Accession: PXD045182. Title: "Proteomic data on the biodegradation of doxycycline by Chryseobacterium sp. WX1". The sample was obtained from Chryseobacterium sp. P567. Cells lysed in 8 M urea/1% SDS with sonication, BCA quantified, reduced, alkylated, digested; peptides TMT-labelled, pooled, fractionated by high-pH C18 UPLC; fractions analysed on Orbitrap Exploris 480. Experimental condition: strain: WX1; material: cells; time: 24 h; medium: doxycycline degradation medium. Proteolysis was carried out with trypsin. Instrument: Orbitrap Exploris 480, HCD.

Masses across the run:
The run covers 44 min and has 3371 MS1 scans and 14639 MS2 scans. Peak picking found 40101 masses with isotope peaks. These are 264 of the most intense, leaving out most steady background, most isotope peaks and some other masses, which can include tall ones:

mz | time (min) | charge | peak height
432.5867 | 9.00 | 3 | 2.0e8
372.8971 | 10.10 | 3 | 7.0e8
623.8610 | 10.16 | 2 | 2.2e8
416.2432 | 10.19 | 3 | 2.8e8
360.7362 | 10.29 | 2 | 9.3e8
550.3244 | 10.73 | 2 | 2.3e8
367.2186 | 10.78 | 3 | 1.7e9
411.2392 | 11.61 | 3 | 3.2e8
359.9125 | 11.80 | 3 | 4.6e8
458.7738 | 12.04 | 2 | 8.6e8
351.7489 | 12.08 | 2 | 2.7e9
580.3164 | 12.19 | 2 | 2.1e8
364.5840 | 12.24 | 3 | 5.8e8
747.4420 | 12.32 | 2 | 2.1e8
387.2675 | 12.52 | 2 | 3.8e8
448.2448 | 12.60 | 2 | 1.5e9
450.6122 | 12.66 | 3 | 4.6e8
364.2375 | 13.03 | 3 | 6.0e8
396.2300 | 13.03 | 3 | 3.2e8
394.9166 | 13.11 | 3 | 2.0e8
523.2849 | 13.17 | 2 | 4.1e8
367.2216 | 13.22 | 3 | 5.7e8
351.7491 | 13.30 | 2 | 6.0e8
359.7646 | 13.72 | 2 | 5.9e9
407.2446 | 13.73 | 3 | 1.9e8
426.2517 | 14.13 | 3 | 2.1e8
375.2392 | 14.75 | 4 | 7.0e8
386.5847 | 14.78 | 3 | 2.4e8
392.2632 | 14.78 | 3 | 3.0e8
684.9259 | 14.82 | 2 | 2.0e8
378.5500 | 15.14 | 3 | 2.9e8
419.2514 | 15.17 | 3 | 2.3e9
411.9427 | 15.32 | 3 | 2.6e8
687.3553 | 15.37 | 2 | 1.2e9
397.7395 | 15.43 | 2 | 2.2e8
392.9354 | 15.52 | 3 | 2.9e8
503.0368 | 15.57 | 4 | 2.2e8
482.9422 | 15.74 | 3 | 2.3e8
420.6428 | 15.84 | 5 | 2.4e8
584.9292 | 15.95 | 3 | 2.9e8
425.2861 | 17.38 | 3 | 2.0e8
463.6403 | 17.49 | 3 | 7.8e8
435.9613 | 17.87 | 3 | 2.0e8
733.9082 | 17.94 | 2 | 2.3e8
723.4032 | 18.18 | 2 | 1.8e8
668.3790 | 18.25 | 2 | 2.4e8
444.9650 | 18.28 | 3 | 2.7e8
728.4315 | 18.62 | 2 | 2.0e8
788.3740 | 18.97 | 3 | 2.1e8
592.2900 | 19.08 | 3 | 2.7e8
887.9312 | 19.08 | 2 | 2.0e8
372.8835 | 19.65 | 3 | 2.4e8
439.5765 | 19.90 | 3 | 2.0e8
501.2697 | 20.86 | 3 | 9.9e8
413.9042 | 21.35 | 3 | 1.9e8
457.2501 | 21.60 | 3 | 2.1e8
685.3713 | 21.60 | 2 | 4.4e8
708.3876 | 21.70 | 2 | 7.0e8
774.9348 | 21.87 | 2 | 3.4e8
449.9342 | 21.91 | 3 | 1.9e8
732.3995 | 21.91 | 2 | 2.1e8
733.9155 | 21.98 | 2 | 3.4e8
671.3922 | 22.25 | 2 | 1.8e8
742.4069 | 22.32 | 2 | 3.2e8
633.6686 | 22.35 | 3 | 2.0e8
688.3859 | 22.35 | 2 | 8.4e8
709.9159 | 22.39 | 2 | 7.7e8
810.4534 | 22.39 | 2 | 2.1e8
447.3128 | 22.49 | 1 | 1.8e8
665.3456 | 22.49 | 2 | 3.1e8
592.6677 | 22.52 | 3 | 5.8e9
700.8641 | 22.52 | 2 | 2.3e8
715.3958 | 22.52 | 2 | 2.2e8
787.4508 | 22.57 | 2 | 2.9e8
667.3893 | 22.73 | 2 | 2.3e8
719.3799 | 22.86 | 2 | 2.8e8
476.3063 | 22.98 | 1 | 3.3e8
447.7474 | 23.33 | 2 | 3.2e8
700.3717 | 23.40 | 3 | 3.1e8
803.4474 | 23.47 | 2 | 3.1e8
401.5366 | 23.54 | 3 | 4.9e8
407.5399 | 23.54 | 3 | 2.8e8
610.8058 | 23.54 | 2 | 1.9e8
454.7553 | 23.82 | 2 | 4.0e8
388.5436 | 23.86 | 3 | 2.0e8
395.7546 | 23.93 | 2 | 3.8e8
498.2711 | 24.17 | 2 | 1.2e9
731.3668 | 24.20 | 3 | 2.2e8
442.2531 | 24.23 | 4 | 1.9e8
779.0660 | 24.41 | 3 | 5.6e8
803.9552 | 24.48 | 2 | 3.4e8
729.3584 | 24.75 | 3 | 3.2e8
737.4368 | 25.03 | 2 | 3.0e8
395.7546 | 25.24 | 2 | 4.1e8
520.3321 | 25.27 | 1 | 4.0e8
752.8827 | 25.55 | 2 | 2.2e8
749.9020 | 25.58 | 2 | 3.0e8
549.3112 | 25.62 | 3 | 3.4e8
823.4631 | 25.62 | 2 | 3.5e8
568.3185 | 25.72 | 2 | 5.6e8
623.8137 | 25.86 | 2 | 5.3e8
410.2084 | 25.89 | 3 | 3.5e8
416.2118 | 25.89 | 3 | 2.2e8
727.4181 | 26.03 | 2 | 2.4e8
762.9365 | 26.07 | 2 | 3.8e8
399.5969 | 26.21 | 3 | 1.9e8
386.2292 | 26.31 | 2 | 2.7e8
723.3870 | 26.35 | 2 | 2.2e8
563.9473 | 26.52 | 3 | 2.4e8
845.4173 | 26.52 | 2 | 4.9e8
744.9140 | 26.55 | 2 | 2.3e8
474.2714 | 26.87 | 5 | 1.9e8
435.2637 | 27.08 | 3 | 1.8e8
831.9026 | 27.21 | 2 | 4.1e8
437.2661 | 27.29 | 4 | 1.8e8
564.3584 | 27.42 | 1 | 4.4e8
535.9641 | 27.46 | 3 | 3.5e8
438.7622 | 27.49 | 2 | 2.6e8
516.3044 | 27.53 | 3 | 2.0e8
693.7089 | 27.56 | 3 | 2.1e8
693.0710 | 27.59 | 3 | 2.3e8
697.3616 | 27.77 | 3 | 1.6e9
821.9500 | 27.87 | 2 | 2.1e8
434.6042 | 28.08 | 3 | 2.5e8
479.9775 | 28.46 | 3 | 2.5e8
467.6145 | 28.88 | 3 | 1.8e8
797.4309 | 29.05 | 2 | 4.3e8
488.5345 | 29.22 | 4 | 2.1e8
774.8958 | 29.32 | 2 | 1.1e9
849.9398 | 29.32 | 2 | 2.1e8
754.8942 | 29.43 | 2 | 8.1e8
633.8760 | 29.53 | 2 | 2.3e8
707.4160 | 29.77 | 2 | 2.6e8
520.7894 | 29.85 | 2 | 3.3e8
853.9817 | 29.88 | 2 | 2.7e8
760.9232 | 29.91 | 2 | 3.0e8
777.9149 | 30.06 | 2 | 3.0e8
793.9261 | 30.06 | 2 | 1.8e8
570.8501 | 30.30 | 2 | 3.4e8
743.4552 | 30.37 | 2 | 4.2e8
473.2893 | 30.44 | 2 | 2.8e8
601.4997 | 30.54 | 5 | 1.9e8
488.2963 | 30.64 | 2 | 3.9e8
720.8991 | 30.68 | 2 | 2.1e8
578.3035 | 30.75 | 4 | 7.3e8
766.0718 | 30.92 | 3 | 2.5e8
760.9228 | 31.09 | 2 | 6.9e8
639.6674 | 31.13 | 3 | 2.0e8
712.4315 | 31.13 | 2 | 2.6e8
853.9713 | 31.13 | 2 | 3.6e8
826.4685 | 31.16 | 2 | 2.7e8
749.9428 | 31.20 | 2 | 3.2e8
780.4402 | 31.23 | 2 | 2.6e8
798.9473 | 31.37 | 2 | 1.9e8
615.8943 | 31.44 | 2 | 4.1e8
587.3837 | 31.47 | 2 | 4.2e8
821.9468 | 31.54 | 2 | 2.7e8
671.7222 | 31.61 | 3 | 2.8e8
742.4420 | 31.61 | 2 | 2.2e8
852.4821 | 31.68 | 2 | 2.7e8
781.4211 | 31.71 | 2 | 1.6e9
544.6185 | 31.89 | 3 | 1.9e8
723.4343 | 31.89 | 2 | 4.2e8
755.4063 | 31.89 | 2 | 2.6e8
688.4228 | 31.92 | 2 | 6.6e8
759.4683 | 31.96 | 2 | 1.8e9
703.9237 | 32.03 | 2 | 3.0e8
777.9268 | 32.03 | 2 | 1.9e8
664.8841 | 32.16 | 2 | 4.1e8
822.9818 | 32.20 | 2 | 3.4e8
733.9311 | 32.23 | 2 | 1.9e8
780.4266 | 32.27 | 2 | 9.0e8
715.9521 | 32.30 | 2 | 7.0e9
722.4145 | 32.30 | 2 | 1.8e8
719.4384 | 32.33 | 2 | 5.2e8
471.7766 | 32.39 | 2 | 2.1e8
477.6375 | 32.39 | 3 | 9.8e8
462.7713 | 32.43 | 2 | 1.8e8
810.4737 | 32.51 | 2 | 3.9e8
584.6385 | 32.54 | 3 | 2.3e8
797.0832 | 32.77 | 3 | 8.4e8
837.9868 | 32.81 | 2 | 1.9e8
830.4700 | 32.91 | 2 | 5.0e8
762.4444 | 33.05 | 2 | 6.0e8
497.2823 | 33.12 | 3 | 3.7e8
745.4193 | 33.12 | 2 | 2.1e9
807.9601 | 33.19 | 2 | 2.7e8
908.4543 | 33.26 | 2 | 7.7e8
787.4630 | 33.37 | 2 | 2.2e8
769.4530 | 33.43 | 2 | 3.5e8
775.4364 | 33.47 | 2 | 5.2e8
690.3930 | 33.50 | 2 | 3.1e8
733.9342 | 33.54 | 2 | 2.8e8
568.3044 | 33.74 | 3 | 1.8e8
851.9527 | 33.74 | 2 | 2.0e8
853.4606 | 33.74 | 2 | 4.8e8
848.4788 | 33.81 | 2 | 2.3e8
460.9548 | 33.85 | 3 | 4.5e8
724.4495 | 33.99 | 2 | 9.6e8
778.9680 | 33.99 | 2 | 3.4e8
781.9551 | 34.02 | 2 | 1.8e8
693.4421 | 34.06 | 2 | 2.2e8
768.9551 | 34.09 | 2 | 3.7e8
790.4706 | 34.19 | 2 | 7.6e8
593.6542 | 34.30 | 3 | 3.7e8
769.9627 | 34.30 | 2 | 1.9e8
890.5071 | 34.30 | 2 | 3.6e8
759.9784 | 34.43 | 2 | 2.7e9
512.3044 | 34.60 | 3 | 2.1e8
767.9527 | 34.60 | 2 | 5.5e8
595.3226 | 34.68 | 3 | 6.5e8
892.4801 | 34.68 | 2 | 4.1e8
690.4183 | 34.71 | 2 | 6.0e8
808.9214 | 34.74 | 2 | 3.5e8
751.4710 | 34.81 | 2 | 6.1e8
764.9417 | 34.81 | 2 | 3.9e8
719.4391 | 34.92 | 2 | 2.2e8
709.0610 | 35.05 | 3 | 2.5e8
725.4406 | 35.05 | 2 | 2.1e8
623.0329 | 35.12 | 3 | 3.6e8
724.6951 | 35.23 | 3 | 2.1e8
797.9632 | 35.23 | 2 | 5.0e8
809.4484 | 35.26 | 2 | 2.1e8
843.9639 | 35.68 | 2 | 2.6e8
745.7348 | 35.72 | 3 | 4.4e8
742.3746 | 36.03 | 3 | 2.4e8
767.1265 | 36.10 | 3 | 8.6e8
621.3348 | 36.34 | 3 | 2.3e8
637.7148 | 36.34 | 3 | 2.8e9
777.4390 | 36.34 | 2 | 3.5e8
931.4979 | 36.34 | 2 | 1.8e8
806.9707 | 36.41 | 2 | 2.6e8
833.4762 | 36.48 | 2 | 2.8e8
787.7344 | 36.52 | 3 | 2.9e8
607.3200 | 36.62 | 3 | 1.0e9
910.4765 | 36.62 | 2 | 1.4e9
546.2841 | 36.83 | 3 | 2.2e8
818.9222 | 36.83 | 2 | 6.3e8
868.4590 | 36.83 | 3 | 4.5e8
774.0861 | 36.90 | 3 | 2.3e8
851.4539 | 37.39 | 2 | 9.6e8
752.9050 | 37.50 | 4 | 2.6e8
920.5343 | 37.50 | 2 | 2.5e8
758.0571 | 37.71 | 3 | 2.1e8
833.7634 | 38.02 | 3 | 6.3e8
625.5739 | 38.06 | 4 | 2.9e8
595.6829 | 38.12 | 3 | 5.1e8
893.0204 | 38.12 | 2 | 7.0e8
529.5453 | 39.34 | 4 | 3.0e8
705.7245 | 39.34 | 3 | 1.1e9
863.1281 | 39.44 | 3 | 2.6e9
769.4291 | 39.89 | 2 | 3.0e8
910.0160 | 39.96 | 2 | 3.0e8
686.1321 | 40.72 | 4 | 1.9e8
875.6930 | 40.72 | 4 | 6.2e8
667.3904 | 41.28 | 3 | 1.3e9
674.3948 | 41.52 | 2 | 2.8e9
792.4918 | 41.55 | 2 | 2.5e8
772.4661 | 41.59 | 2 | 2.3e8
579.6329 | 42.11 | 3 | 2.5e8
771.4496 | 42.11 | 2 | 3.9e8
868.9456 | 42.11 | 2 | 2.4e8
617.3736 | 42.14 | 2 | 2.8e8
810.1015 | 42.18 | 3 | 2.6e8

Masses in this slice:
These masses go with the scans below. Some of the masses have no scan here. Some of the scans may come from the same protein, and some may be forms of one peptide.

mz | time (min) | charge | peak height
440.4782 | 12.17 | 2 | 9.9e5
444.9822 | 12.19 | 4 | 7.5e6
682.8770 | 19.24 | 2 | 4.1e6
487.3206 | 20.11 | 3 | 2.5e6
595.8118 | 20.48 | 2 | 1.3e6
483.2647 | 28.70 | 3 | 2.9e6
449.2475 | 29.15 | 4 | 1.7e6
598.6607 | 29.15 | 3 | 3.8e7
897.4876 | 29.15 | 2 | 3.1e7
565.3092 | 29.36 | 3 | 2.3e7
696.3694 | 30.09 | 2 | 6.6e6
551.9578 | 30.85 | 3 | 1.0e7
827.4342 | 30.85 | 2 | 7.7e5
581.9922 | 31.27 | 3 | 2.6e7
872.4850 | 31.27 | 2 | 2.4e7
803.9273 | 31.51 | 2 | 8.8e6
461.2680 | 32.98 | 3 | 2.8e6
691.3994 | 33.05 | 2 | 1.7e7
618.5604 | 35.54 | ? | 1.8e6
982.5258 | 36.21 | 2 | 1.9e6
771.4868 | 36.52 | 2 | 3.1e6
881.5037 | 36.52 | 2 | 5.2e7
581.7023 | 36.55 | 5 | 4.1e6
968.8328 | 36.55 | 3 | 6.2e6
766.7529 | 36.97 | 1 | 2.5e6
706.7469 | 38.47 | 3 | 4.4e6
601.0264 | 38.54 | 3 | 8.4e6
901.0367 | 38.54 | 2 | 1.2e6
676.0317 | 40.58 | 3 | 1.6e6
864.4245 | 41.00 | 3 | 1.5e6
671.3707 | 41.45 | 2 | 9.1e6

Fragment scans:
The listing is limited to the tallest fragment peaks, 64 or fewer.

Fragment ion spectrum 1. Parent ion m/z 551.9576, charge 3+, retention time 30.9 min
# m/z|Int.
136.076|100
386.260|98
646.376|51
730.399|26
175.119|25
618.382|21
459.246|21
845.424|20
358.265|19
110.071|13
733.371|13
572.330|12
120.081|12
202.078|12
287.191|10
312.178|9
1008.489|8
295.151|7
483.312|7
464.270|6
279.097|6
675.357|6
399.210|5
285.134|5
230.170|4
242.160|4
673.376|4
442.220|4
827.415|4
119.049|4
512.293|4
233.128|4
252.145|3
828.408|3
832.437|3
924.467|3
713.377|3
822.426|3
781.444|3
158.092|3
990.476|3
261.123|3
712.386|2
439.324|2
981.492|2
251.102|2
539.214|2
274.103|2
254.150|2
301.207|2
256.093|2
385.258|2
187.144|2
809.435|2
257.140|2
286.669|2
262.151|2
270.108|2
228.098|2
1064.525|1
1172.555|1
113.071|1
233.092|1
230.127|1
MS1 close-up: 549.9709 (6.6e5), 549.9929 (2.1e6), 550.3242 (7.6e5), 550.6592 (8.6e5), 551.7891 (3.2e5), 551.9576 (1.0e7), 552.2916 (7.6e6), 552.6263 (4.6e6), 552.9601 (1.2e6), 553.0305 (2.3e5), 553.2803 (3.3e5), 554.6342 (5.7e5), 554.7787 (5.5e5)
Annotation:
175.119 y1
312.178 y2
459.246 y3
230.127 y3(2+)
572.330 y4
286.669 y4(2+)
673.376 y5
730.399 y6
845.424 y7
1008.489 y8
287.191 b1
386.260 b2
483.312 b3
646.376 b4
809.435 b5
924.467 b6
981.492 b7
158.092 y1-17
295.151 y2-17
442.220 y3-17
712.386 y6-18
713.377 y6-17
827.415 y7-18
990.476 y8-18
1064.525 b8-18
358.265 a2
618.382 a4
781.444 a5
233.128 int PY-28
251.102 int YD-28
256.093 int DGT-18
257.140 int FH-28
261.123 int PY
274.103 int DGT
279.097 int YD
285.134 int FH
539.214 int PYYD
110.071 immonium H
120.081 immonium F
136.076 immonium Y
230.170 intact tag
Top hit: [TMT6plex]-GVPYYDGTIFHR (prob. 99%)
Source protein: peptidylprolyl isomerase (EU348_21225, A0A411DUA7, Chryseobacterium indologenes)

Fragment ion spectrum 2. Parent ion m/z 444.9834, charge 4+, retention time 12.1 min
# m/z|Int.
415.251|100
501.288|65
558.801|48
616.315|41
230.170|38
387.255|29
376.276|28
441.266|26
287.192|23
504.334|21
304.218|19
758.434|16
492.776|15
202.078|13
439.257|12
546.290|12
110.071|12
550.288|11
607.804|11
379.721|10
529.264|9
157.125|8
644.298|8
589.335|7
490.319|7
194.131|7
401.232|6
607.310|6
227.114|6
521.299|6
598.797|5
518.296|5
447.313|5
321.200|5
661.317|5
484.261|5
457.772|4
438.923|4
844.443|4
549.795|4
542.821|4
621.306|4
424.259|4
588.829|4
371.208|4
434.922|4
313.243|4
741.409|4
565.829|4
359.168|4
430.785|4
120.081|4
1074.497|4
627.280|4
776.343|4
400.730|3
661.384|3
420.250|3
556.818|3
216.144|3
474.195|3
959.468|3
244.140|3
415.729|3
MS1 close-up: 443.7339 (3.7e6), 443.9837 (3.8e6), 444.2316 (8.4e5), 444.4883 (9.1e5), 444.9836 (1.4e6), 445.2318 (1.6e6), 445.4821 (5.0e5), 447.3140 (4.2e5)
Annotation:
376.276 y1
490.319 y2
661.384 y4
758.434 y5
379.721 y5(2+)
457.772 y6(2+)
501.288 y7(2+)
558.801 y8(2+)
616.315 y9(2+)
287.192 b1
415.251 b2
546.290 b3
661.317 b4
776.343 b5
644.298 b10(2+)
741.409 y5-17
371.208 y5-17(2+)
492.776 y7-17(2+)
549.795 y8-18(2+)
550.288 y8-17(2+)
607.310 y9-18(2+)
607.804 y9-17(2+)
529.264 b3-17
387.255 a2
518.296 a3
216.144 int SR-28
244.140 int SR
359.168 int DSR
474.195 int DDSR
230.170 intact tag
Top hit: [TMT6plex]-GQMDDSRPGNNK[TMT6plex] (prob. 99%)
Source protein: Thioredoxin family protein (EU348_06035, A0A411DK74, Chryseobacterium indologenes)

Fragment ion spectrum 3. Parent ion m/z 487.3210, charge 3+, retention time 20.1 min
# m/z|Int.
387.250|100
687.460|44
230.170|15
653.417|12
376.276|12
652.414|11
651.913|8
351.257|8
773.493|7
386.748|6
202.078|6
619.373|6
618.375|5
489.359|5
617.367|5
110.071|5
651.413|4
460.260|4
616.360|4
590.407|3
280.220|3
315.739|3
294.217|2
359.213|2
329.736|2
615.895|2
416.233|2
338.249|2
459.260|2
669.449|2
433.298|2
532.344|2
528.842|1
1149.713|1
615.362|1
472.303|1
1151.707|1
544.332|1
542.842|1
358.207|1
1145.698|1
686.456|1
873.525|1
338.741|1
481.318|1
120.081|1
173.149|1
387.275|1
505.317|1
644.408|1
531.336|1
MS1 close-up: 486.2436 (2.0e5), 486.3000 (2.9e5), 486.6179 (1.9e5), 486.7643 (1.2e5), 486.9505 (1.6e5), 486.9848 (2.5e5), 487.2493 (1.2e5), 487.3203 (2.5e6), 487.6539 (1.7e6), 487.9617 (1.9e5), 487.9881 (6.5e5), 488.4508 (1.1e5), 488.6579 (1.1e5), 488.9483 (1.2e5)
Annotation:
376.276 y1
489.359 y2
590.407 y3
687.460 y4
873.525 y6
294.217 b1(2+)
329.736 b2(2+)
773.493 b3
387.250 b3(2+)
542.842 b6(2+)
669.449 y4-18
481.318 prec-18(3+)
230.170 intact tag
Top hit: [TMT6plex]-K[TMT6plex]ADPTIK[TMT6plex] (prob. 99%)
Source protein: Ring-cleaving dioxygenase (EU348_06775, A0A411DKK7, Chryseobacterium indologenes)

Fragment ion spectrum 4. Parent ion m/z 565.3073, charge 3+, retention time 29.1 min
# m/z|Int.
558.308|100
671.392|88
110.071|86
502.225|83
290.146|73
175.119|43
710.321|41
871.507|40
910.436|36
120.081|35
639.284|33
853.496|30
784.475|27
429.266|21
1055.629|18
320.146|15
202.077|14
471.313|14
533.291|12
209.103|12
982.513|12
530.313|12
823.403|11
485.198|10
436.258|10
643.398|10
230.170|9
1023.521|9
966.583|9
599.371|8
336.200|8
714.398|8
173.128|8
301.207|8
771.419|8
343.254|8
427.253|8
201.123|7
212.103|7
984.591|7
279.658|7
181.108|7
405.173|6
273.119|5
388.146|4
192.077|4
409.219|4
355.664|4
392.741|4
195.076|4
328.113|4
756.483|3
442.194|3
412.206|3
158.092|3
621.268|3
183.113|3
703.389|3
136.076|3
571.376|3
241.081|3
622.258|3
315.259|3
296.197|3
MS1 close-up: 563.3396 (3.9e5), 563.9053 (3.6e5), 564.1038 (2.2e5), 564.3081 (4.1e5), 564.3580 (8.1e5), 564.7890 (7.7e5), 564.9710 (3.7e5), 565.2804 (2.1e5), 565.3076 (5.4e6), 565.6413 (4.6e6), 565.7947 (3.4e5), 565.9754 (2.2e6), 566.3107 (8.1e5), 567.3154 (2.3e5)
Annotation:
175.119 y1
290.146 y2
405.173 y3
502.225 y4
639.284 y5
320.146 y5(2+)
710.321 y6
355.664 y6(2+)
823.403 y7
412.206 y7(2+)
910.436 y8
1023.521 y9
301.207 b1
429.266 b2
558.308 b3
671.392 b4
784.475 b5
871.507 b6
984.591 b7
1055.629 b8
158.092 y1-17
273.119 y2-17
388.146 y3-17
485.198 y4-17
621.268 y5-18
622.258 y5-17
853.496 b6-18
966.583 b7-18
530.313 a3
643.398 a4
756.483 a5
173.128 int IS-28
181.108 int AH-28
183.113 int IS-18
201.123 int IS
209.103 int AH
328.113 int PDD
409.219 int SIAH
110.071 immonium H
230.170 intact tag
Top hit: [TMT6plex]-AQELISIAHPDDR (prob. 99%)
Source protein: Acetyl-CoA hydrolase/transferase family protein (EU348_15525, A0A411DQA6, Chryseobacterium indologenes)

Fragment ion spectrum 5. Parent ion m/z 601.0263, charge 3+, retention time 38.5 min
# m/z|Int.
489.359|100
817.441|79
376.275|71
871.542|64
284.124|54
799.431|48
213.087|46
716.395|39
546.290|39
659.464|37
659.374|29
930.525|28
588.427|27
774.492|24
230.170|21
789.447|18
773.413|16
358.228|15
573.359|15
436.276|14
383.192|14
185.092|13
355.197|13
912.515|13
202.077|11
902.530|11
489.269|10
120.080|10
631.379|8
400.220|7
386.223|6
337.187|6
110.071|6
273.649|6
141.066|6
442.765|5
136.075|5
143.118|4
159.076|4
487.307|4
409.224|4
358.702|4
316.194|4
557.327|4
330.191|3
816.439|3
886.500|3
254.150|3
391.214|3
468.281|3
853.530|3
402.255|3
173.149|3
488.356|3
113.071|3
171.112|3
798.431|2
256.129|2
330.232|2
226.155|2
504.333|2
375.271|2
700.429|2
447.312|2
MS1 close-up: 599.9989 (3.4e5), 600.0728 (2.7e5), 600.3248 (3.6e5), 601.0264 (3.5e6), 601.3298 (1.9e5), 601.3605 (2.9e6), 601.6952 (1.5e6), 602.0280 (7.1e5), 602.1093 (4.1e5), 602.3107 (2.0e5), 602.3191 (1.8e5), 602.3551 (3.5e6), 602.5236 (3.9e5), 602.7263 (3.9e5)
Annotation:
376.275 y1
489.359 y2
588.427 y3
659.464 y4
330.232 y4(2+)
774.492 y5
871.542 y6
436.276 y6(2+)
358.228 b1
489.269 b2
546.290 b3
659.374 b4
716.395 b5
817.441 b6
930.525 b7
853.530 y6-18
799.431 b6-18
912.515 b7-18
631.379 a4
789.447 a6
902.530 a7
141.066 int GT-18
143.118 int GI-28
159.076 int GT
171.112 int GI
185.092 int PD-28
213.087 int PD
284.124 int PDA
383.192 int PDAV
230.170 intact tag
Top hit: [TMT6plex]-QMGIGTIPDAVLK[TMT6plex] (prob. 99%)
Source protein: Acetyl-CoA hydrolase/transferase family protein (EU348_15525, A0A411DQA6, Chryseobacterium indologenes)

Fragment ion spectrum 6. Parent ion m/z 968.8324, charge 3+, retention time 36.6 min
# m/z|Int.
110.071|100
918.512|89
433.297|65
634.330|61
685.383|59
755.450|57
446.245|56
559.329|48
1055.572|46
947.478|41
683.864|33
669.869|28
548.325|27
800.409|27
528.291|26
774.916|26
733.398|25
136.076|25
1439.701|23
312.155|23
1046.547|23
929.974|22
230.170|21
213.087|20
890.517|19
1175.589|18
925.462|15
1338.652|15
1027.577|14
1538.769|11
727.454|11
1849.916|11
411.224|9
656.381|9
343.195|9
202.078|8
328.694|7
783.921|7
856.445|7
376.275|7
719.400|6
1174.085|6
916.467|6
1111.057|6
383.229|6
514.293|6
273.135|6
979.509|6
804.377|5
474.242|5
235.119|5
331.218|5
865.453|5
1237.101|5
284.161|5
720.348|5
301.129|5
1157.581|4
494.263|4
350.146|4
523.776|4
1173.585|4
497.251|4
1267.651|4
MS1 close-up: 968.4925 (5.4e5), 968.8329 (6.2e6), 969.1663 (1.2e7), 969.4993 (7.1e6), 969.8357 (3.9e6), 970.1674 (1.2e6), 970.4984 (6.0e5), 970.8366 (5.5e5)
Annotation:
376.275 y1
433.297 y2
548.325 y3
685.383 y4
343.195 y4(2+)
800.409 y5
947.478 y6
474.242 y6(2+)
1046.547 y7
523.776 y7(2+)
1175.589 y8
1338.652 y9
1439.701 y10
720.348 y10(2+)
1538.769 y11
1849.916 y14
925.462 y14(2+)
1173.585 y18(2+)
331.218 b1
446.245 b2
559.329 b3
656.381 b4
755.450 b5
918.512 b6
1055.572 b7
528.291 b7(2+)
1267.651 b9
634.330 b9(2+)
683.864 b10(2+)
733.398 b11(2+)
783.921 b12(2+)
865.453 b13(2+)
929.974 b14(2+)
979.509 b15(2+)
1157.581 y8-18
774.916 b12-18(2+)
856.445 b13-18(2+)
727.454 a5
890.517 a6
1027.577 a7
213.087 int PD
235.119 int HP
273.135 int YH-28
301.129 int YH
312.155 int PDV
350.146 int HPD
411.224 int PDVV
497.251 int PVYH
110.071 immonium H
136.076 immonium Y
230.170 intact tag
1174.085 y18(2+) 13C
Top hit: [TMT6plex]-TDLPVYHPDVVTYEVFDHDGK[TMT6plex] (prob. 99%)
Source protein: M3 family peptidase (EU348_13950, A0A411DPH5, Chryseobacterium indologenes)

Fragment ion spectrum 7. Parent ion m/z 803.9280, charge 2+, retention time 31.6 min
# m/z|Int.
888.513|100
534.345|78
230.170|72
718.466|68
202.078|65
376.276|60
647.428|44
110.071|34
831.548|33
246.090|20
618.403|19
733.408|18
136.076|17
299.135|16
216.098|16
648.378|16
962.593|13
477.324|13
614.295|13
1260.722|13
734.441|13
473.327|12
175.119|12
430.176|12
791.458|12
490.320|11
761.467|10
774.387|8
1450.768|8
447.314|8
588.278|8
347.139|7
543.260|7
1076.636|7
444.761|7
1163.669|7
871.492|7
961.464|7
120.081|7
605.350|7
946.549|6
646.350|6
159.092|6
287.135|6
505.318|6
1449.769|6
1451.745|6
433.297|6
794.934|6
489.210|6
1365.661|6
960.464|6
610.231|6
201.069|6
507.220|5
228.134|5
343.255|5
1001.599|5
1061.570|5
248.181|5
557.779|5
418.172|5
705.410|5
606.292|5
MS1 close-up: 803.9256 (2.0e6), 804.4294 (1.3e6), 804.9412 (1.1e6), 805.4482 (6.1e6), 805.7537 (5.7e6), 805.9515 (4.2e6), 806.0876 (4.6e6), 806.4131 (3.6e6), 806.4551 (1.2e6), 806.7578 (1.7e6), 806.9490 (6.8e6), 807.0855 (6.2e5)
Annotation:
376.276 y1
477.324 y2
534.345 y3
647.428 y4
718.466 y5
831.548 y6
962.593 y7
1076.636 y8
1163.669 y9
1260.722 y10
246.090 b2
347.139 b3
299.135 int PSN
430.176 int PSNM
543.260 int PSNML
614.295 int PSNMLA
230.170 intact tag
Top hit: MNTPSNMLALGTK[TMT6plex] (prob. 99%)
Source protein: Thioredoxin family protein (EU348_06035, A0A411DK74, Chryseobacterium indologenes)

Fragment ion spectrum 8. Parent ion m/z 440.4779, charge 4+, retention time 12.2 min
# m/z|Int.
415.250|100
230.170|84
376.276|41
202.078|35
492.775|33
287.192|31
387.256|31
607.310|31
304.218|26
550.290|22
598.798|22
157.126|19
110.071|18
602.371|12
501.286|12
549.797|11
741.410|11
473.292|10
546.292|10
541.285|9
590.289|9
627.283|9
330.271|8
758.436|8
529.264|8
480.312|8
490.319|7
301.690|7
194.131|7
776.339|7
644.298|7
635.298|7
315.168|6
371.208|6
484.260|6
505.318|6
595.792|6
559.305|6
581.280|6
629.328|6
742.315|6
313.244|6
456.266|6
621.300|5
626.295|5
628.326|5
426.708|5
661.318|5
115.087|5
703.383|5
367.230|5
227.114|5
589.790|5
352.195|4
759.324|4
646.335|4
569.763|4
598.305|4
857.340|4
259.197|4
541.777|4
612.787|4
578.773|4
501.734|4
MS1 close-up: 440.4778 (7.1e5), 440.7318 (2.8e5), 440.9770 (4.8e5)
Relative to scan 2, the neutral mass is about 18.02 Da lighter. Shared peaks include that scan's b1, b2, b3, b4, b5, y1, y2 and y5. Moved by the same mass, divided by the ion's charge: that scan's b10(2+) to 635.298, y8(2+) to 549.797, y9(2+) to 607.310.
Annotation:
376.276 y1
490.319 y2
758.436 y5
549.797 y8(2+)
607.310 y9(2+)
287.192 b1
415.250 b2
546.292 b3
661.318 b4
776.339 b5
635.298 b10(2+)
473.292 y2-17
741.410 y5-17
371.208 y5-17(2+)
541.285 y8-17(2+)
598.305 y9-18(2+)
598.798 y9-17(2+)
529.264 b3-17
644.298 b4-17
759.324 b5-17
569.763 b9-17(2+)
626.295 b10-18(2+)
259.197 a1
387.256 a2
230.170 intact tag
Top hit: [TMT6plex]-GQMDDS[Dehydrated]RPGNNK[TMT6plex] (prob. 60%); [TMT6plex]-GQMDD[Dehydrated]SRPGNNK[TMT6plex] (prob. 30%)
The site of the modification is ambiguous.
Source protein: Thioredoxin family protein (EU348_06035, A0A411DK74, Chryseobacterium indologenes)

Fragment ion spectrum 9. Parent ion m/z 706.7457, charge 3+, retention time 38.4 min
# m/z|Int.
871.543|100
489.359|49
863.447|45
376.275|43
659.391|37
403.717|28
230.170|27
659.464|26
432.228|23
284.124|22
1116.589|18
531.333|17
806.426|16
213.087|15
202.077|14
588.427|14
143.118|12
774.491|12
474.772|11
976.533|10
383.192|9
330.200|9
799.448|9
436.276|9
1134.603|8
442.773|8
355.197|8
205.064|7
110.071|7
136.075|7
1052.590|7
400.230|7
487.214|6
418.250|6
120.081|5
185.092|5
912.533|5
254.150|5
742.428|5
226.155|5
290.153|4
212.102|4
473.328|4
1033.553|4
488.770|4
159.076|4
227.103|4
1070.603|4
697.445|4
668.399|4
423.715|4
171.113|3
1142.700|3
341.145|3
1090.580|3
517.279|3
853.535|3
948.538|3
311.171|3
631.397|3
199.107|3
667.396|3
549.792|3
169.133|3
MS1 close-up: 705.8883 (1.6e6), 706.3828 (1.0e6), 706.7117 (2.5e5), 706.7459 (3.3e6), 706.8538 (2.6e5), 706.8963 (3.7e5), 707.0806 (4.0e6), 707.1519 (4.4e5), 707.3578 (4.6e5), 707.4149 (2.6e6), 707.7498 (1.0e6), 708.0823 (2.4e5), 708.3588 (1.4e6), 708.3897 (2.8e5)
Compared with scan 5, the neutral mass is about 317.16 Da heavier. Shared peaks include that scan's y1, y2, y3, y4, y5, y6 and y6(2+). Shifted by that mass: scan 5's b2 to 806.426 (b5 here), b3 to 863.447 (b6 here), b4 to 976.533 (b7 here), b5 to 1033.553 (b8 here), b6 to 1134.603 (b9 here).
Annotation:
376.275 y1
489.359 y2
588.427 y3
659.464 y4
774.491 y5
871.543 y6
436.276 y6(2+)
1142.700 y9
418.250 b2
531.333 b3
659.391 b4
806.426 b5
863.447 b6
976.533 b7
1033.553 b8
1134.603 b9
853.535 y6-18
742.428 b5-64
799.448 b6-64
912.533 b7-64
1070.603 b9-64
1116.589 b9-18
631.397 a4
948.538 a7
143.118 int GI-28
159.076 int GT
171.113 int GI
185.092 int PD-28
205.064 int M[Oxidation]G
213.087 int PD
284.124 int PDA
383.192 int PDAV
230.170 intact tag
Top hit: [TMT6plex]-STLQM[Oxidation]GIGTIPDAVLK[TMT6plex] (prob. 99%)
Source protein: Acetyl-CoA hydrolase/transferase family protein (EU348_15525, A0A411DQA6, Chryseobacterium indologenes)

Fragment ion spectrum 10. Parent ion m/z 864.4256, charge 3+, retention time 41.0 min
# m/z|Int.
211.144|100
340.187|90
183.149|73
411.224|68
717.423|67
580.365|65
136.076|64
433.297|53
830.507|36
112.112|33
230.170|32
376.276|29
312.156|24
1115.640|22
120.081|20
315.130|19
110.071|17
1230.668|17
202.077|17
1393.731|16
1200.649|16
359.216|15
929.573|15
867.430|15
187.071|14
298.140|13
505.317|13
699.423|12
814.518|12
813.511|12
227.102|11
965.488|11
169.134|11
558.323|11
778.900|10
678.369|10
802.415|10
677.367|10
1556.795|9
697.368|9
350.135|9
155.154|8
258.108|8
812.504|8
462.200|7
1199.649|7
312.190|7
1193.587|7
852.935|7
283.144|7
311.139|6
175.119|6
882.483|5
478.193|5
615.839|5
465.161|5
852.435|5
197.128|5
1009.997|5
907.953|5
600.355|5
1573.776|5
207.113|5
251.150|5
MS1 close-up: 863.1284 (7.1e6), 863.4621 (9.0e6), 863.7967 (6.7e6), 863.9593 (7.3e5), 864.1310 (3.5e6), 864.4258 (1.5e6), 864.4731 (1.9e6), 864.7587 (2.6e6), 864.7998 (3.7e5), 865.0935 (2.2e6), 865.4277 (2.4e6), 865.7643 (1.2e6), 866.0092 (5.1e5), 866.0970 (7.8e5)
Annotation: -
Top hit: none found
Seems to contain ions of: [TMT6plex]-IEAGVINTGDPVDIVGMGDEK[TMT6plex]/3 at m/z 863.13, with y1 376.276, y2 505.317, b4 600.355, y4 677.367, b5 699.423, b6 812.504, b10 1199.649

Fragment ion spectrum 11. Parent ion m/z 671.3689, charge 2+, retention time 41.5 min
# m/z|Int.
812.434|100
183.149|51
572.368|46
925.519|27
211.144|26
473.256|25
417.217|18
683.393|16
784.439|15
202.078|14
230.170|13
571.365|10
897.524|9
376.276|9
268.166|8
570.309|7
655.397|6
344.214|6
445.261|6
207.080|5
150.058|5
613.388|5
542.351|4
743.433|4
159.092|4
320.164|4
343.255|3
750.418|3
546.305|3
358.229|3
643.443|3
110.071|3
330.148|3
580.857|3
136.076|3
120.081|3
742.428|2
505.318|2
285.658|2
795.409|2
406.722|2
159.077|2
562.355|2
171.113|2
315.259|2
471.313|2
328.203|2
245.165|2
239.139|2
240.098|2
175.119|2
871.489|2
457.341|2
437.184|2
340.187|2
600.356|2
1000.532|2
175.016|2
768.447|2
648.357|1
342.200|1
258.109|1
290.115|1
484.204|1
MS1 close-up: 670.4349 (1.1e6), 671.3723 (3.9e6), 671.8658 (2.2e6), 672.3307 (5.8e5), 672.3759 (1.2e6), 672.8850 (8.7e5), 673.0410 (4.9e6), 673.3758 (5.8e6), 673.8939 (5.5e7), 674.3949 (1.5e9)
Annotation:
150.058 y1
207.080 y2
320.164 y3
417.217 y4
344.214 b1
473.256 b2
570.309 b3
683.393 b4
812.434 b5
925.519 b6
795.409 b5-17
445.261 a2
655.397 a4
784.439 a5
897.524 a6
171.113 int IG
183.149 int PI-28
211.144 int PI
268.166 int PIG
340.187 int EPI
230.170 intact tag
Top hit: [TMT6plex]-NEPIEIPIGM (prob. 99%)
Source protein: peptidylprolyl isomerase (EU348_21225, A0A411DUA7, Chryseobacterium indologenes)

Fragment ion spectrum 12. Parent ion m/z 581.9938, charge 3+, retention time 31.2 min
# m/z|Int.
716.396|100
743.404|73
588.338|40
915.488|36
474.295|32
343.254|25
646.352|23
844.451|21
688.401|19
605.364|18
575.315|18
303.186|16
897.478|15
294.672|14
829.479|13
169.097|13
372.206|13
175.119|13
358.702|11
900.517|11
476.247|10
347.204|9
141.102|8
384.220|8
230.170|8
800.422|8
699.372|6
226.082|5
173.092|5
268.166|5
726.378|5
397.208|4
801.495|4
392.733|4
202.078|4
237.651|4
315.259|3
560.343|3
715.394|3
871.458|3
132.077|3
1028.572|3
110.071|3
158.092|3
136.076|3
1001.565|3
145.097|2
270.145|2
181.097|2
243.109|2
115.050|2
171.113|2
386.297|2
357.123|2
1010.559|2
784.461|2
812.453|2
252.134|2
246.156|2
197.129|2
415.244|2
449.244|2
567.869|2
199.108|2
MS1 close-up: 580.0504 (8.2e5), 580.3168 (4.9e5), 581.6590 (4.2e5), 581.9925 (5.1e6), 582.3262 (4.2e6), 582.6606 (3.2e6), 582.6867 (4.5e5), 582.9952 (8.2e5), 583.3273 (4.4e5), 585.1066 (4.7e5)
Annotation:
175.119 y1
246.156 y2
347.204 y3
476.247 y4
575.315 y5
646.352 y6
743.404 y7
372.206 y7(2+)
844.451 y8
915.488 y9
1028.572 y10
343.254 b1
474.295 b2
588.338 b3
716.396 b4
829.479 b5
900.517 b6
1001.565 b7
158.092 y1-17
726.378 y7-17
897.478 y9-18
449.244 y9-18(2+)
1010.559 y10-18
699.372 b4-17
812.453 b5-17
315.259 a1
560.343 a3
688.401 a4
141.102 int PA-28
145.097 int AT-28
169.097 int PA
171.113 int AV
173.092 int AT
181.097 int TP-18
199.108 int TP
243.109 int NQ
252.134 int ATP-18
268.166 int PAV
270.145 int ATP
397.208 int PAVE
230.170 intact tag
Top hit: [TMT6plex]-LMNQIATPAVETAR (prob. 99%)
Source protein: M3 family peptidase (EU348_13950, A0A411DPH5, Chryseobacterium indologenes)

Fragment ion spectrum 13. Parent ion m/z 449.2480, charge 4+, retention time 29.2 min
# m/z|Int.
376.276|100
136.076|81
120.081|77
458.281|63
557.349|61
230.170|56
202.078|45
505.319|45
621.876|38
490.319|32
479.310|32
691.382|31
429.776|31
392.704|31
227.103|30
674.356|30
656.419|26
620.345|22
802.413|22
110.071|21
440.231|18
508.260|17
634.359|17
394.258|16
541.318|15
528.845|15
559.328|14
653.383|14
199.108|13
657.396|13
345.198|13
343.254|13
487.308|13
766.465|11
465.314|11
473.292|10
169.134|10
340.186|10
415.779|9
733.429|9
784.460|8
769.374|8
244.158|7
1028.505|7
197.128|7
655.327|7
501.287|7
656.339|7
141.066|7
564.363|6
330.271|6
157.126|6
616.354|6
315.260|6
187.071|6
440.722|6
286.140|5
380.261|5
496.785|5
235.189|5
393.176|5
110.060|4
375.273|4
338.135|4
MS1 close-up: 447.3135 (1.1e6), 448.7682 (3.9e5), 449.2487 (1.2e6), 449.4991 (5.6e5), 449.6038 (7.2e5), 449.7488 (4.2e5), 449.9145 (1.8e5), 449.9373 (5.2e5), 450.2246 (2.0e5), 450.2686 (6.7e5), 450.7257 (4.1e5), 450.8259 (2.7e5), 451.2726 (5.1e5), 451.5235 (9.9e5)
Annotation:
376.276 y1
490.319 y2
653.383 y3
766.465 y4
496.785 y6(2+)
343.254 b1
458.281 b2
559.328 b3
674.356 b4
802.413 b5
1028.505 b7
473.292 y2-17
541.318 b3-18
656.339 b4-18
315.260 a1
340.186 int PEL
136.076 immonium Y
230.170 intact tag
Top hit: [TMT6plex]-LDTDQPELYNK[TMT6plex] (prob. 99%)
Source protein: Ribosome maturation factor RimM (rimM, A0A411DJT9, Chryseobacterium indologenes)

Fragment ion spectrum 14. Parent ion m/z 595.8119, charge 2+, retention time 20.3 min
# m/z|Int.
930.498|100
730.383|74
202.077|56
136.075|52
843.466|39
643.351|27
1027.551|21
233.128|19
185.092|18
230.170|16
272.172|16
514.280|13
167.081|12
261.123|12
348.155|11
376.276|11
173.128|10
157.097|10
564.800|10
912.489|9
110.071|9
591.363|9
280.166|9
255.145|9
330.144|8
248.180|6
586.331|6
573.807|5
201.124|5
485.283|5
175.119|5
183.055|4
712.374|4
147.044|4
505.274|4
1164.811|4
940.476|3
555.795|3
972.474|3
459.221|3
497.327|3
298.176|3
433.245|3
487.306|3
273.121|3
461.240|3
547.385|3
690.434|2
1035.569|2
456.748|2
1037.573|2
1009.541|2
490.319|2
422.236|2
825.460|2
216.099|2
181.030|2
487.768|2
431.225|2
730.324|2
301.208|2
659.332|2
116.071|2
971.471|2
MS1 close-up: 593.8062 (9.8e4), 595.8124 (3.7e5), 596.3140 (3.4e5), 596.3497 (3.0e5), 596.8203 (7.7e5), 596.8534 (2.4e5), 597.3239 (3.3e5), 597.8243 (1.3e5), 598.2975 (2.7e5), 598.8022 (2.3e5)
Annotation:
175.119 y1
272.172 y2
485.283 y4
586.331 y5
643.351 y6
730.383 y7
843.466 y8
422.236 y8(2+)
930.498 y9
1027.551 y10
514.280 y10(2+)
261.123 b2
348.155 b3
461.240 b4
255.145 y2-17
712.374 y7-18
825.460 y8-18
912.489 y9-18
456.748 y9-18(2+)
1009.541 y10-18
505.274 y10-18(2+)
330.144 b3-18
233.128 a2
433.245 a4
157.097 int PS-28
167.081 int PS-18
173.128 int SL-28
185.092 int PS
201.124 int SL
216.099 int TN
273.121 int GTN
280.166 int PSL-18
298.176 int PSL
136.075 immonium Y
Top hit: YPSLSGTNVPR (prob. 99%)
Source protein: M3 family peptidase (EU348_13950, A0A411DPH5, Chryseobacterium indologenes)

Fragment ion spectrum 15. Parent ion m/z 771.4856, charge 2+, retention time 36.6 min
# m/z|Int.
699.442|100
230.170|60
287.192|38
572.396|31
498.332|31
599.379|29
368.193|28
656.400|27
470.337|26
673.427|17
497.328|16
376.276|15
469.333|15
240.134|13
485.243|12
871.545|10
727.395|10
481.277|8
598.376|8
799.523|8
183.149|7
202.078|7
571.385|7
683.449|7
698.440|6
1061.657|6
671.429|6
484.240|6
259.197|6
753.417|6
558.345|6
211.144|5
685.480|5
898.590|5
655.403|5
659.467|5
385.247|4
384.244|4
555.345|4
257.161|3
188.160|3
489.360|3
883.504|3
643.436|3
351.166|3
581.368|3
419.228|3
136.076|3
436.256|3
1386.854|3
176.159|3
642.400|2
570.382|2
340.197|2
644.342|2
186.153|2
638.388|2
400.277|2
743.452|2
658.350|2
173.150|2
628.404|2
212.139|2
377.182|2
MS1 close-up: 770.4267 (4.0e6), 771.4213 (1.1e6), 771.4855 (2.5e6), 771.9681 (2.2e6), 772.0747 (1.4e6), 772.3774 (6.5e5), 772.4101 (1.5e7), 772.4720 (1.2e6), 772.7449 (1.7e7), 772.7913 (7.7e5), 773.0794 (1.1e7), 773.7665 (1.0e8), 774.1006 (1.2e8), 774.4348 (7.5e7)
Against scan 5, the neutral mass is about 259.10 Da lighter. Recurring here: scan 5's y1, y2, y4 and y6. Shifted by that mass: scan 5's b3 to 287.192 (b1 here), b4 to 400.277 (b2 here), b6 to 558.345 (b4 here), b7 to 671.429 (b5 here).
Annotation:
376.276 y1
489.360 y2
659.467 y4
871.545 y6
287.192 b1
400.277 b2
558.345 b4
671.429 b5
883.504 b7
259.197 a1
643.436 a5
230.170 intact tag
Top hit: [TMT6plex]-GIGTIPDAVLK[TMT6plex] (prob. 85%); something unlisted (prob. 15%)
Source protein: Acetyl-CoA hydrolase/transferase family protein (EU348_15525, A0A411DQA6, Chryseobacterium indologenes)

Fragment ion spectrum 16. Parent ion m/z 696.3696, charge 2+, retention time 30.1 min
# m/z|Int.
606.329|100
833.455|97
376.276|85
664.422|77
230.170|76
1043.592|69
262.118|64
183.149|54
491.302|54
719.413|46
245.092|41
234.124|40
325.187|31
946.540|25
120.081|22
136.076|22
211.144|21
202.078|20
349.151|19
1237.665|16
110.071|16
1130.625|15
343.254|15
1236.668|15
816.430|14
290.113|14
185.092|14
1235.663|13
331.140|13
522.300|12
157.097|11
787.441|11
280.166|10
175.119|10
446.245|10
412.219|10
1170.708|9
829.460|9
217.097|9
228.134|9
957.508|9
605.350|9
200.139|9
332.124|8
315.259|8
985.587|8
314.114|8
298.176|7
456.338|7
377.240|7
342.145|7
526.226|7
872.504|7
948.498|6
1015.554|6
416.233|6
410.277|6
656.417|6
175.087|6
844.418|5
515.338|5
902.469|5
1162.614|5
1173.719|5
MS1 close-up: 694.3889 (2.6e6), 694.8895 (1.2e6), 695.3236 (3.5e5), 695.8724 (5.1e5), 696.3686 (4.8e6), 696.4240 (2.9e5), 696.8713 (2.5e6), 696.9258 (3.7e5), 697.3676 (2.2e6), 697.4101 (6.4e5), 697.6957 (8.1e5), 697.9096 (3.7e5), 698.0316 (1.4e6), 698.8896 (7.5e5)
Annotation:
376.276 y1
491.302 y2
606.329 y3
719.413 y4
833.455 y5
946.540 y6
1043.592 y7
522.300 y7(2+)
1130.625 y8
262.118 b2
349.151 b3
816.430 y5-17
245.092 b2-17
331.140 b3-18
332.124 b3-17
234.124 a2
157.097 int SP-28
183.149 int PI-28
185.092 int SP
200.139 int IN-28
211.144 int PI
228.134 int IN
280.166 int SPI-18
298.176 int SPI
325.187 int PIN
412.219 int SPIN
120.081 immonium F
230.170 intact tag
Top hit: NFSPINIDDK[TMT6plex] (prob. 99%)
Source protein: Ribosomal protein L11 methyltransferase (prmA, A0A411DR38, Chryseobacterium indologenes)

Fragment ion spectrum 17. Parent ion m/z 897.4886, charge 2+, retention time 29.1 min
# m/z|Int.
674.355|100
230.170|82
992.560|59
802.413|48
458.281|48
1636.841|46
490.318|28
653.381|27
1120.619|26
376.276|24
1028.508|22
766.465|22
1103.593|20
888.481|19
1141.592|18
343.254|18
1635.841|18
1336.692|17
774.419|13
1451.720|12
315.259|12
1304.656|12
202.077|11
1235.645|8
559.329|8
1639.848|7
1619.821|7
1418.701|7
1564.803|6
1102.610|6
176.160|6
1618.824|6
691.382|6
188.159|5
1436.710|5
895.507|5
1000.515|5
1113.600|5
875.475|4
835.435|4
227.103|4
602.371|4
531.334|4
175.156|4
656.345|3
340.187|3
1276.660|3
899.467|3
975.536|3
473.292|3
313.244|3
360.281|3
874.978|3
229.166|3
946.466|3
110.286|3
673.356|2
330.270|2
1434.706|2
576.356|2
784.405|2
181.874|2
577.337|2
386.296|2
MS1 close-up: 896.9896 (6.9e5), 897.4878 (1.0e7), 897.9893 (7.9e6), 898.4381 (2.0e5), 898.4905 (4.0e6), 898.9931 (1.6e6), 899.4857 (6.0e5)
Same neutral mass as scan 13, in a different charge state and at about the same time. Shared peaks include scan 13's b3, b4, b5, b7, y1, y2, y3 and y4.
Annotation:
376.276 y1
490.318 y2
653.381 y3
766.465 y4
895.507 y5
992.560 y6
1120.619 y7
1235.645 y8
1336.692 y9
1451.720 y10
343.254 b1
458.281 b2
559.329 b3
674.355 b4
802.413 b5
899.467 b6
1028.508 b7
1141.592 b8
1304.656 b9
1418.701 b10
473.292 y2-17
975.536 y6-17
1102.610 y7-18
1103.593 y7-17
1434.706 y10-17
656.345 b4-18
784.405 b5-18
315.259 a1
531.334 a3
774.419 a5
1000.515 a7
1113.600 a8
1276.660 a9
888.481 prec-18(2+)
227.103 int PE
340.187 int PEL
230.170 intact tag
Top hit: [TMT6plex]-LDTDQPELYNK[TMT6plex] (prob. 99%)
Source protein: Ribosome maturation factor RimM (rimM, A0A411DJT9, Chryseobacterium indologenes)

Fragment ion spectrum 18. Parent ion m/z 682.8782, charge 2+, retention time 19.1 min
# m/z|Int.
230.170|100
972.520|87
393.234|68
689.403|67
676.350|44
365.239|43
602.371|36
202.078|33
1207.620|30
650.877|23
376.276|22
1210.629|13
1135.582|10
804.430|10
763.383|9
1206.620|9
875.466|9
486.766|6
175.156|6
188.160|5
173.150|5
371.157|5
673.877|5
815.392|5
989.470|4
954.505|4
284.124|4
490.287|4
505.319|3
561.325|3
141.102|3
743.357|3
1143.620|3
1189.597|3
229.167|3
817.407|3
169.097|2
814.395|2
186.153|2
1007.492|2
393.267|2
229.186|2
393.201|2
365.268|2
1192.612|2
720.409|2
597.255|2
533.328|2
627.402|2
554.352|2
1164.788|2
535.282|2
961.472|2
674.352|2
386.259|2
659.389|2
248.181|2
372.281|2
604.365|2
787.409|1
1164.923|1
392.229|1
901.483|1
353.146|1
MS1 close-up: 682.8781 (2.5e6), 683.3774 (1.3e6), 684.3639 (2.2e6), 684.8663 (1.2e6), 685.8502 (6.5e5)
Annotation:
376.276 y1
505.319 y2
602.371 y3
689.403 y4
804.430 y5
875.466 y6
972.520 y7
486.766 y7(2+)
393.234 b1
490.287 b2
561.325 b3
676.350 b4
763.383 b5
989.470 b7
787.409 y5-17
954.505 y7-18
365.239 a1
533.328 a3
673.877 prec-18(2+)
141.102 int PA-28
169.097 int PA
284.124 int PAD
371.157 int PADS
597.255 int PADSPE
230.170 intact tag
Top hit: [TMT6plex]-YPADSPEK[TMT6plex] (prob. 99%)
Source protein: Thioredoxin family protein (EU348_06035, A0A411DK74, Chryseobacterium indologenes)

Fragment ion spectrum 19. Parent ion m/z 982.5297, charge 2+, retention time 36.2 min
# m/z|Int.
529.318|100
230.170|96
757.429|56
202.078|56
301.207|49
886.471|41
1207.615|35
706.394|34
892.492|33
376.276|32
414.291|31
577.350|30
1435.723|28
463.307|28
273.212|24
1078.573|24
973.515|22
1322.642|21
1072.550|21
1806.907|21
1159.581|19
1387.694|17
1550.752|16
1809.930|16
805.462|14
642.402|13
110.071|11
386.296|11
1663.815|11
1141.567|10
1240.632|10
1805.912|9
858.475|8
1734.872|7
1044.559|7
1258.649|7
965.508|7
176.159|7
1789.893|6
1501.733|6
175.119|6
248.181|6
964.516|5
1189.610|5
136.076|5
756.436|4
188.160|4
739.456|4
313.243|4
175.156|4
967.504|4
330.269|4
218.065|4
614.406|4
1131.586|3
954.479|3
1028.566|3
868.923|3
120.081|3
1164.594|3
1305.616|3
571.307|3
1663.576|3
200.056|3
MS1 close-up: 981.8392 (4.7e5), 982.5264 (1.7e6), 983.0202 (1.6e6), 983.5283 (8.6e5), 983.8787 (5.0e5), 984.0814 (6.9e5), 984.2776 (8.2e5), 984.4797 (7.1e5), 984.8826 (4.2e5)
Annotation:
376.276 y1
463.307 y2
577.350 y3
706.394 y4
805.462 y5
892.492 y6
1078.573 y7
1207.615 y8
1322.642 y9
1435.723 y10
1550.752 y11
301.207 b1
414.291 b2
529.318 b3
642.402 b4
757.429 b5
886.471 b6
1072.550 b7
1159.581 b8
1258.649 b9
1387.694 b10
1501.733 b11
1189.610 y8-18
1305.616 y9-17
1141.567 b8-18
1240.632 b9-18
273.212 a1
386.296 a2
614.406 a4
858.475 a6
1044.559 a7
1131.586 a8
973.515 prec-18(2+)
230.170 intact tag
Top hit: [TMT6plex]-AIDIDEWSVENSK[TMT6plex] (prob. 90%)
Source protein: Ribosomal protein L11 methyltransferase (prmA, A0A411DR38, Chryseobacterium indologenes)

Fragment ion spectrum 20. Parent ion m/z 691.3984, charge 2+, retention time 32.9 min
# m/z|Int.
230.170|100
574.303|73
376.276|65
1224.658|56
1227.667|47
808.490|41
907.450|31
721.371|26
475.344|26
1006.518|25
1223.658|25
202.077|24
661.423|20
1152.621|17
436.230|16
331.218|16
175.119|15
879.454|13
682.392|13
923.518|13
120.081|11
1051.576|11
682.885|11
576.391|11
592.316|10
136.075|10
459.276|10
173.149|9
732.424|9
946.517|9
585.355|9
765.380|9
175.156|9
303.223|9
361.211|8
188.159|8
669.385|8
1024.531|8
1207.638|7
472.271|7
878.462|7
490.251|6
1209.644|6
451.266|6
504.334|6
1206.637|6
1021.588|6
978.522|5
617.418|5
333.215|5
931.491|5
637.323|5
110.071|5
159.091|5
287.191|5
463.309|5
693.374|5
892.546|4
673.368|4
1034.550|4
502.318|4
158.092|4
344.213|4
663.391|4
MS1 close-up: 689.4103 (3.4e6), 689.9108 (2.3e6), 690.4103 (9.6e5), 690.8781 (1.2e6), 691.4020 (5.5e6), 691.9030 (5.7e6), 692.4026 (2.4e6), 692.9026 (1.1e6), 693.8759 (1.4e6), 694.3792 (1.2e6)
Annotation:
376.276 y1
475.344 y2
661.423 y3
808.490 y4
923.518 y5
1051.576 y6
331.218 b1
459.276 b2
574.303 b3
721.371 b4
907.450 b5
1006.518 b6
1034.550 y6-17
303.223 a1
693.374 a4
879.454 a5
978.522 a6
682.392 prec-18(2+)
682.885 prec-17(2+)
120.081 immonium F
159.091 immonium W
230.170 intact tag
Top hit: [TMT6plex]-TQDFWVK[TMT6plex] (prob. 99%)
Source protein: TetR/AcrR family transcriptional regulator (EU348_01020, A0A411DHK0, Chryseobacterium indologenes)

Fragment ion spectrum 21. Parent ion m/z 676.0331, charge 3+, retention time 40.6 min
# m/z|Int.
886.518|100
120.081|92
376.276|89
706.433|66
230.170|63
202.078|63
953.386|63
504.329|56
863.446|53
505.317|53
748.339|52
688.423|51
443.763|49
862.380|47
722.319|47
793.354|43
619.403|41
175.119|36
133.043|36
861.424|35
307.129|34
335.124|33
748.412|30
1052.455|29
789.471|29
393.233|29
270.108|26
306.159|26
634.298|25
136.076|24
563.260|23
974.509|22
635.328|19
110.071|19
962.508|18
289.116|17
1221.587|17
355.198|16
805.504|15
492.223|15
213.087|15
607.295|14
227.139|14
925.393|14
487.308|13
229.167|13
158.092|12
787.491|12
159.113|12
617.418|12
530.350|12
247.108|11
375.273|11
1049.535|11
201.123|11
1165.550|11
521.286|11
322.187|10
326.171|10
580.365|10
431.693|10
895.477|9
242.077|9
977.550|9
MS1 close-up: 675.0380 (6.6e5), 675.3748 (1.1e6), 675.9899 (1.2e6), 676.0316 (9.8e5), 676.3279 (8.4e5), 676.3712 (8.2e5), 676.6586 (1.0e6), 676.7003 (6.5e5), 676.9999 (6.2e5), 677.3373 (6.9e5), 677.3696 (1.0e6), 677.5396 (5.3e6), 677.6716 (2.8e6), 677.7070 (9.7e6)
Annotation:
175.119 y1
322.187 y2
521.286 y4
635.328 y5
748.412 y6
863.446 y7
962.508 y8
1049.535 y9
1221.587 y11
393.233 b1
619.403 b3
706.433 b4
805.504 b5
977.550 b7
158.092 y1-17
688.423 b4-18
787.491 b5-18
120.081 immonium F
136.076 immonium Y
230.170 intact tag
Top hit: [TMT6plex]-YILSVGN[Deamidated]SVDLNQAFR (prob. 98%)
Source protein: M3 family peptidase (EU348_13950, A0A411DPH5, Chryseobacterium indologenes)

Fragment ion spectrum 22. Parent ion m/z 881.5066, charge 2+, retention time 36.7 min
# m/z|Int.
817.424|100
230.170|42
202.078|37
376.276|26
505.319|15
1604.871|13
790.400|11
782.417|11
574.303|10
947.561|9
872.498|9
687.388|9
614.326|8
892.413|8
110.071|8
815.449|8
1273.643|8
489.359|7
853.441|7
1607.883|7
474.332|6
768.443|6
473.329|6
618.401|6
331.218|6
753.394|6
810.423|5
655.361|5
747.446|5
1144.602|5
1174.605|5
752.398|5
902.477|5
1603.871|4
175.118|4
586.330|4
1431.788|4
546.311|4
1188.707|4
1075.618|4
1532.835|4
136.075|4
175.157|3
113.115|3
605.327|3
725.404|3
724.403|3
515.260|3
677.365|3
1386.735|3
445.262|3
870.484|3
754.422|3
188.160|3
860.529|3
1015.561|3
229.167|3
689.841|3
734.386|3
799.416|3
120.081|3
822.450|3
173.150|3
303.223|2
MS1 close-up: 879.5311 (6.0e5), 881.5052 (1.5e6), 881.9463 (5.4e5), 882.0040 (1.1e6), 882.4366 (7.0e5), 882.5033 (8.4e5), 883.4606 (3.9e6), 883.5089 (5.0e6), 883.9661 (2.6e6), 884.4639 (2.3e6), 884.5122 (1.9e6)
Annotation:
376.276 y1
489.359 y2
618.401 y3
747.446 y4
860.529 y5
947.561 y6
1075.618 y7
1188.707 y8
1431.788 y10
331.218 b1
445.262 b2
574.303 b3
687.388 b4
815.449 b5
902.477 b6
1015.561 b7
1144.602 b8
1273.643 b9
1386.735 b10
303.223 a1
546.311 a3
872.498 prec-18(2+)
230.170 intact tag
Top hit: [TMT6plex]-TNELQSLEELK[TMT6plex] (prob. 50%); [TMT6plex]-TNEIQSLEELK[TMT6plex] (prob. 50%)
The sequence fits with Ile and with Leu.
Source protein: Thioredoxin family protein (EU348_06035, A0A411DK74, Chryseobacterium indologenes)

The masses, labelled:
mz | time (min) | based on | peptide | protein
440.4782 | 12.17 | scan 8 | [TMT6plex]-GQMDDS[Dehydrated]RPGNNK[TMT6plex] (site uncertain) | Thioredoxin family protein (A0A411DK74)
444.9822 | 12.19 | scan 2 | [TMT6plex]-GQMDDSRPGNNK[TMT6plex] | Thioredoxin family protein (A0A411DK74)
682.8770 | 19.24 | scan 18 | [TMT6plex]-YPADSPEK[TMT6plex] | Thioredoxin family protein (A0A411DK74)
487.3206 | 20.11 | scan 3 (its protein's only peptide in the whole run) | [TMT6plex]-K[TMT6plex]ADPTIK[TMT6plex] | Ring-cleaving dioxygenase (A0A411DKK7) (rests on one peptide)
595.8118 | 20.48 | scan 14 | YPSLSGTNVPR | M3 family peptidase (A0A411DPH5)
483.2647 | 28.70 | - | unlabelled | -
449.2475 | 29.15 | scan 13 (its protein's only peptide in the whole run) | [TMT6plex]-LDTDQPELYNK[TMT6plex] | rimM (rests on one peptide)
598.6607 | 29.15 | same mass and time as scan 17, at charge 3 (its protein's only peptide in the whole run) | [TMT6plex]-LDTDQPELYNK[TMT6plex] | rimM (rests on one peptide)
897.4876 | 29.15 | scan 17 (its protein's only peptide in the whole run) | [TMT6plex]-LDTDQPELYNK[TMT6plex] | rimM (rests on one peptide)
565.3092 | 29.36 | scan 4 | [TMT6plex]-AQELISIAHPDDR | Acetyl-CoA hydrolase/transferase family protein (A0A411DQA6)
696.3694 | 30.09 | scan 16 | NFSPINIDDK[TMT6plex] | prmA
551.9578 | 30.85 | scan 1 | [TMT6plex]-GVPYYDGTIFHR | peptidylprolyl isomerase (A0A411DUA7)
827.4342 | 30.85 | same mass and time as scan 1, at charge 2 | [TMT6plex]-GVPYYDGTIFHR | peptidylprolyl isomerase (A0A411DUA7)
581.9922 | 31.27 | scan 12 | [TMT6plex]-LMNQIATPAVETAR | M3 family peptidase (A0A411DPH5)
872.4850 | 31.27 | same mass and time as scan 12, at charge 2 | [TMT6plex]-LMNQIATPAVETAR | M3 family peptidase (A0A411DPH5)
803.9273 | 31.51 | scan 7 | MNTPSNMLALGTK[TMT6plex] | Thioredoxin family protein (A0A411DK74)
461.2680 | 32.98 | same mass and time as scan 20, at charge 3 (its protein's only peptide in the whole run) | [TMT6plex]-TQDFWVK[TMT6plex] | TetR/AcrR family transcriptional regulator (A0A411DHK0) (rests on one peptide)
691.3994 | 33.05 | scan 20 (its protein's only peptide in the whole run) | [TMT6plex]-TQDFWVK[TMT6plex] | TetR/AcrR family transcriptional regulator (A0A411DHK0) (rests on one peptide)
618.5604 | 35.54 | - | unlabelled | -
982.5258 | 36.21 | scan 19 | [TMT6plex]-AIDIDEWSVENSK[TMT6plex] | prmA
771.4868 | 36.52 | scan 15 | [TMT6plex]-GIGTIPDAVLK[TMT6plex] | Acetyl-CoA hydrolase/transferase family protein (A0A411DQA6)
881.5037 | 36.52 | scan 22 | [TMT6plex]-TNELQSLEELK[TMT6plex] (I or L uncertain) | Thioredoxin family protein (A0A411DK74)
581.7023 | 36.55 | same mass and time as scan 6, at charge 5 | [TMT6plex]-TDLPVYHPDVVTYEVFDHDGK[TMT6plex] | M3 family peptidase (A0A411DPH5)
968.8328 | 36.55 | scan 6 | [TMT6plex]-TDLPVYHPDVVTYEVFDHDGK[TMT6plex] | M3 family peptidase (A0A411DPH5)
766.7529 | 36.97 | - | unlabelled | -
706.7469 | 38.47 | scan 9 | [TMT6plex]-STLQM[Oxidation]GIGTIPDAVLK[TMT6plex] | Acetyl-CoA hydrolase/transferase family protein (A0A411DQA6)
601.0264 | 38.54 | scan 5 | [TMT6plex]-QMGIGTIPDAVLK[TMT6plex] | Acetyl-CoA hydrolase/transferase family protein (A0A411DQA6)
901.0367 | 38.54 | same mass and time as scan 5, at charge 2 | [TMT6plex]-QMGIGTIPDAVLK[TMT6plex] | Acetyl-CoA hydrolase/transferase family protein (A0A411DQA6)
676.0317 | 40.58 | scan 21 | [TMT6plex]-YILSVGN[Deamidated]SVDLNQAFR | M3 family peptidase (A0A411DPH5)
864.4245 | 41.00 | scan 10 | unlabelled | -
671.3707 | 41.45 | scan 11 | [TMT6plex]-NEPIEIPIGM | peptidylprolyl isomerase (A0A411DUA7)

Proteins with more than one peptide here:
- Scans 1 and 11: 2 peptides of peptidylprolyl isomerase (EU348_21225, A0A411DUA7, Chryseobacterium indologenes). These scans cover residues 67-78 and 290-299 of its 354 residues.
- Scans 2, 7, 8, 18 and 22: 4 peptides of Thioredoxin family protein (EU348_06035, A0A411DK74, Chryseobacterium indologenes). These scans cover residues 1-13, 25-35, 84-91 and 138-149 of its 184 residues.
- Scans 4, 5, 9 and 15: 4 peptides of Acetyl-CoA hydrolase/transferase family protein (EU348_15525, A0A411DQA6, Chryseobacterium indologenes). These scans cover residues 204-219 and 399-411 of its 424 residues.
- Scans 6, 12, 14 and 21: 4 peptides of M3 family peptidase (EU348_13950, A0A411DPH5, Chryseobacterium indologenes). These scans cover residues 332-345, 418-438, 517-527 and 678-693 of its 713 residues.
- Scans 16 and 19: 2 peptides of Ribosomal protein L11 methyltransferase (prmA, A0A411DR38, Chryseobacterium indologenes). These scans cover residues 86-95 and 169-181 of its 275 residues.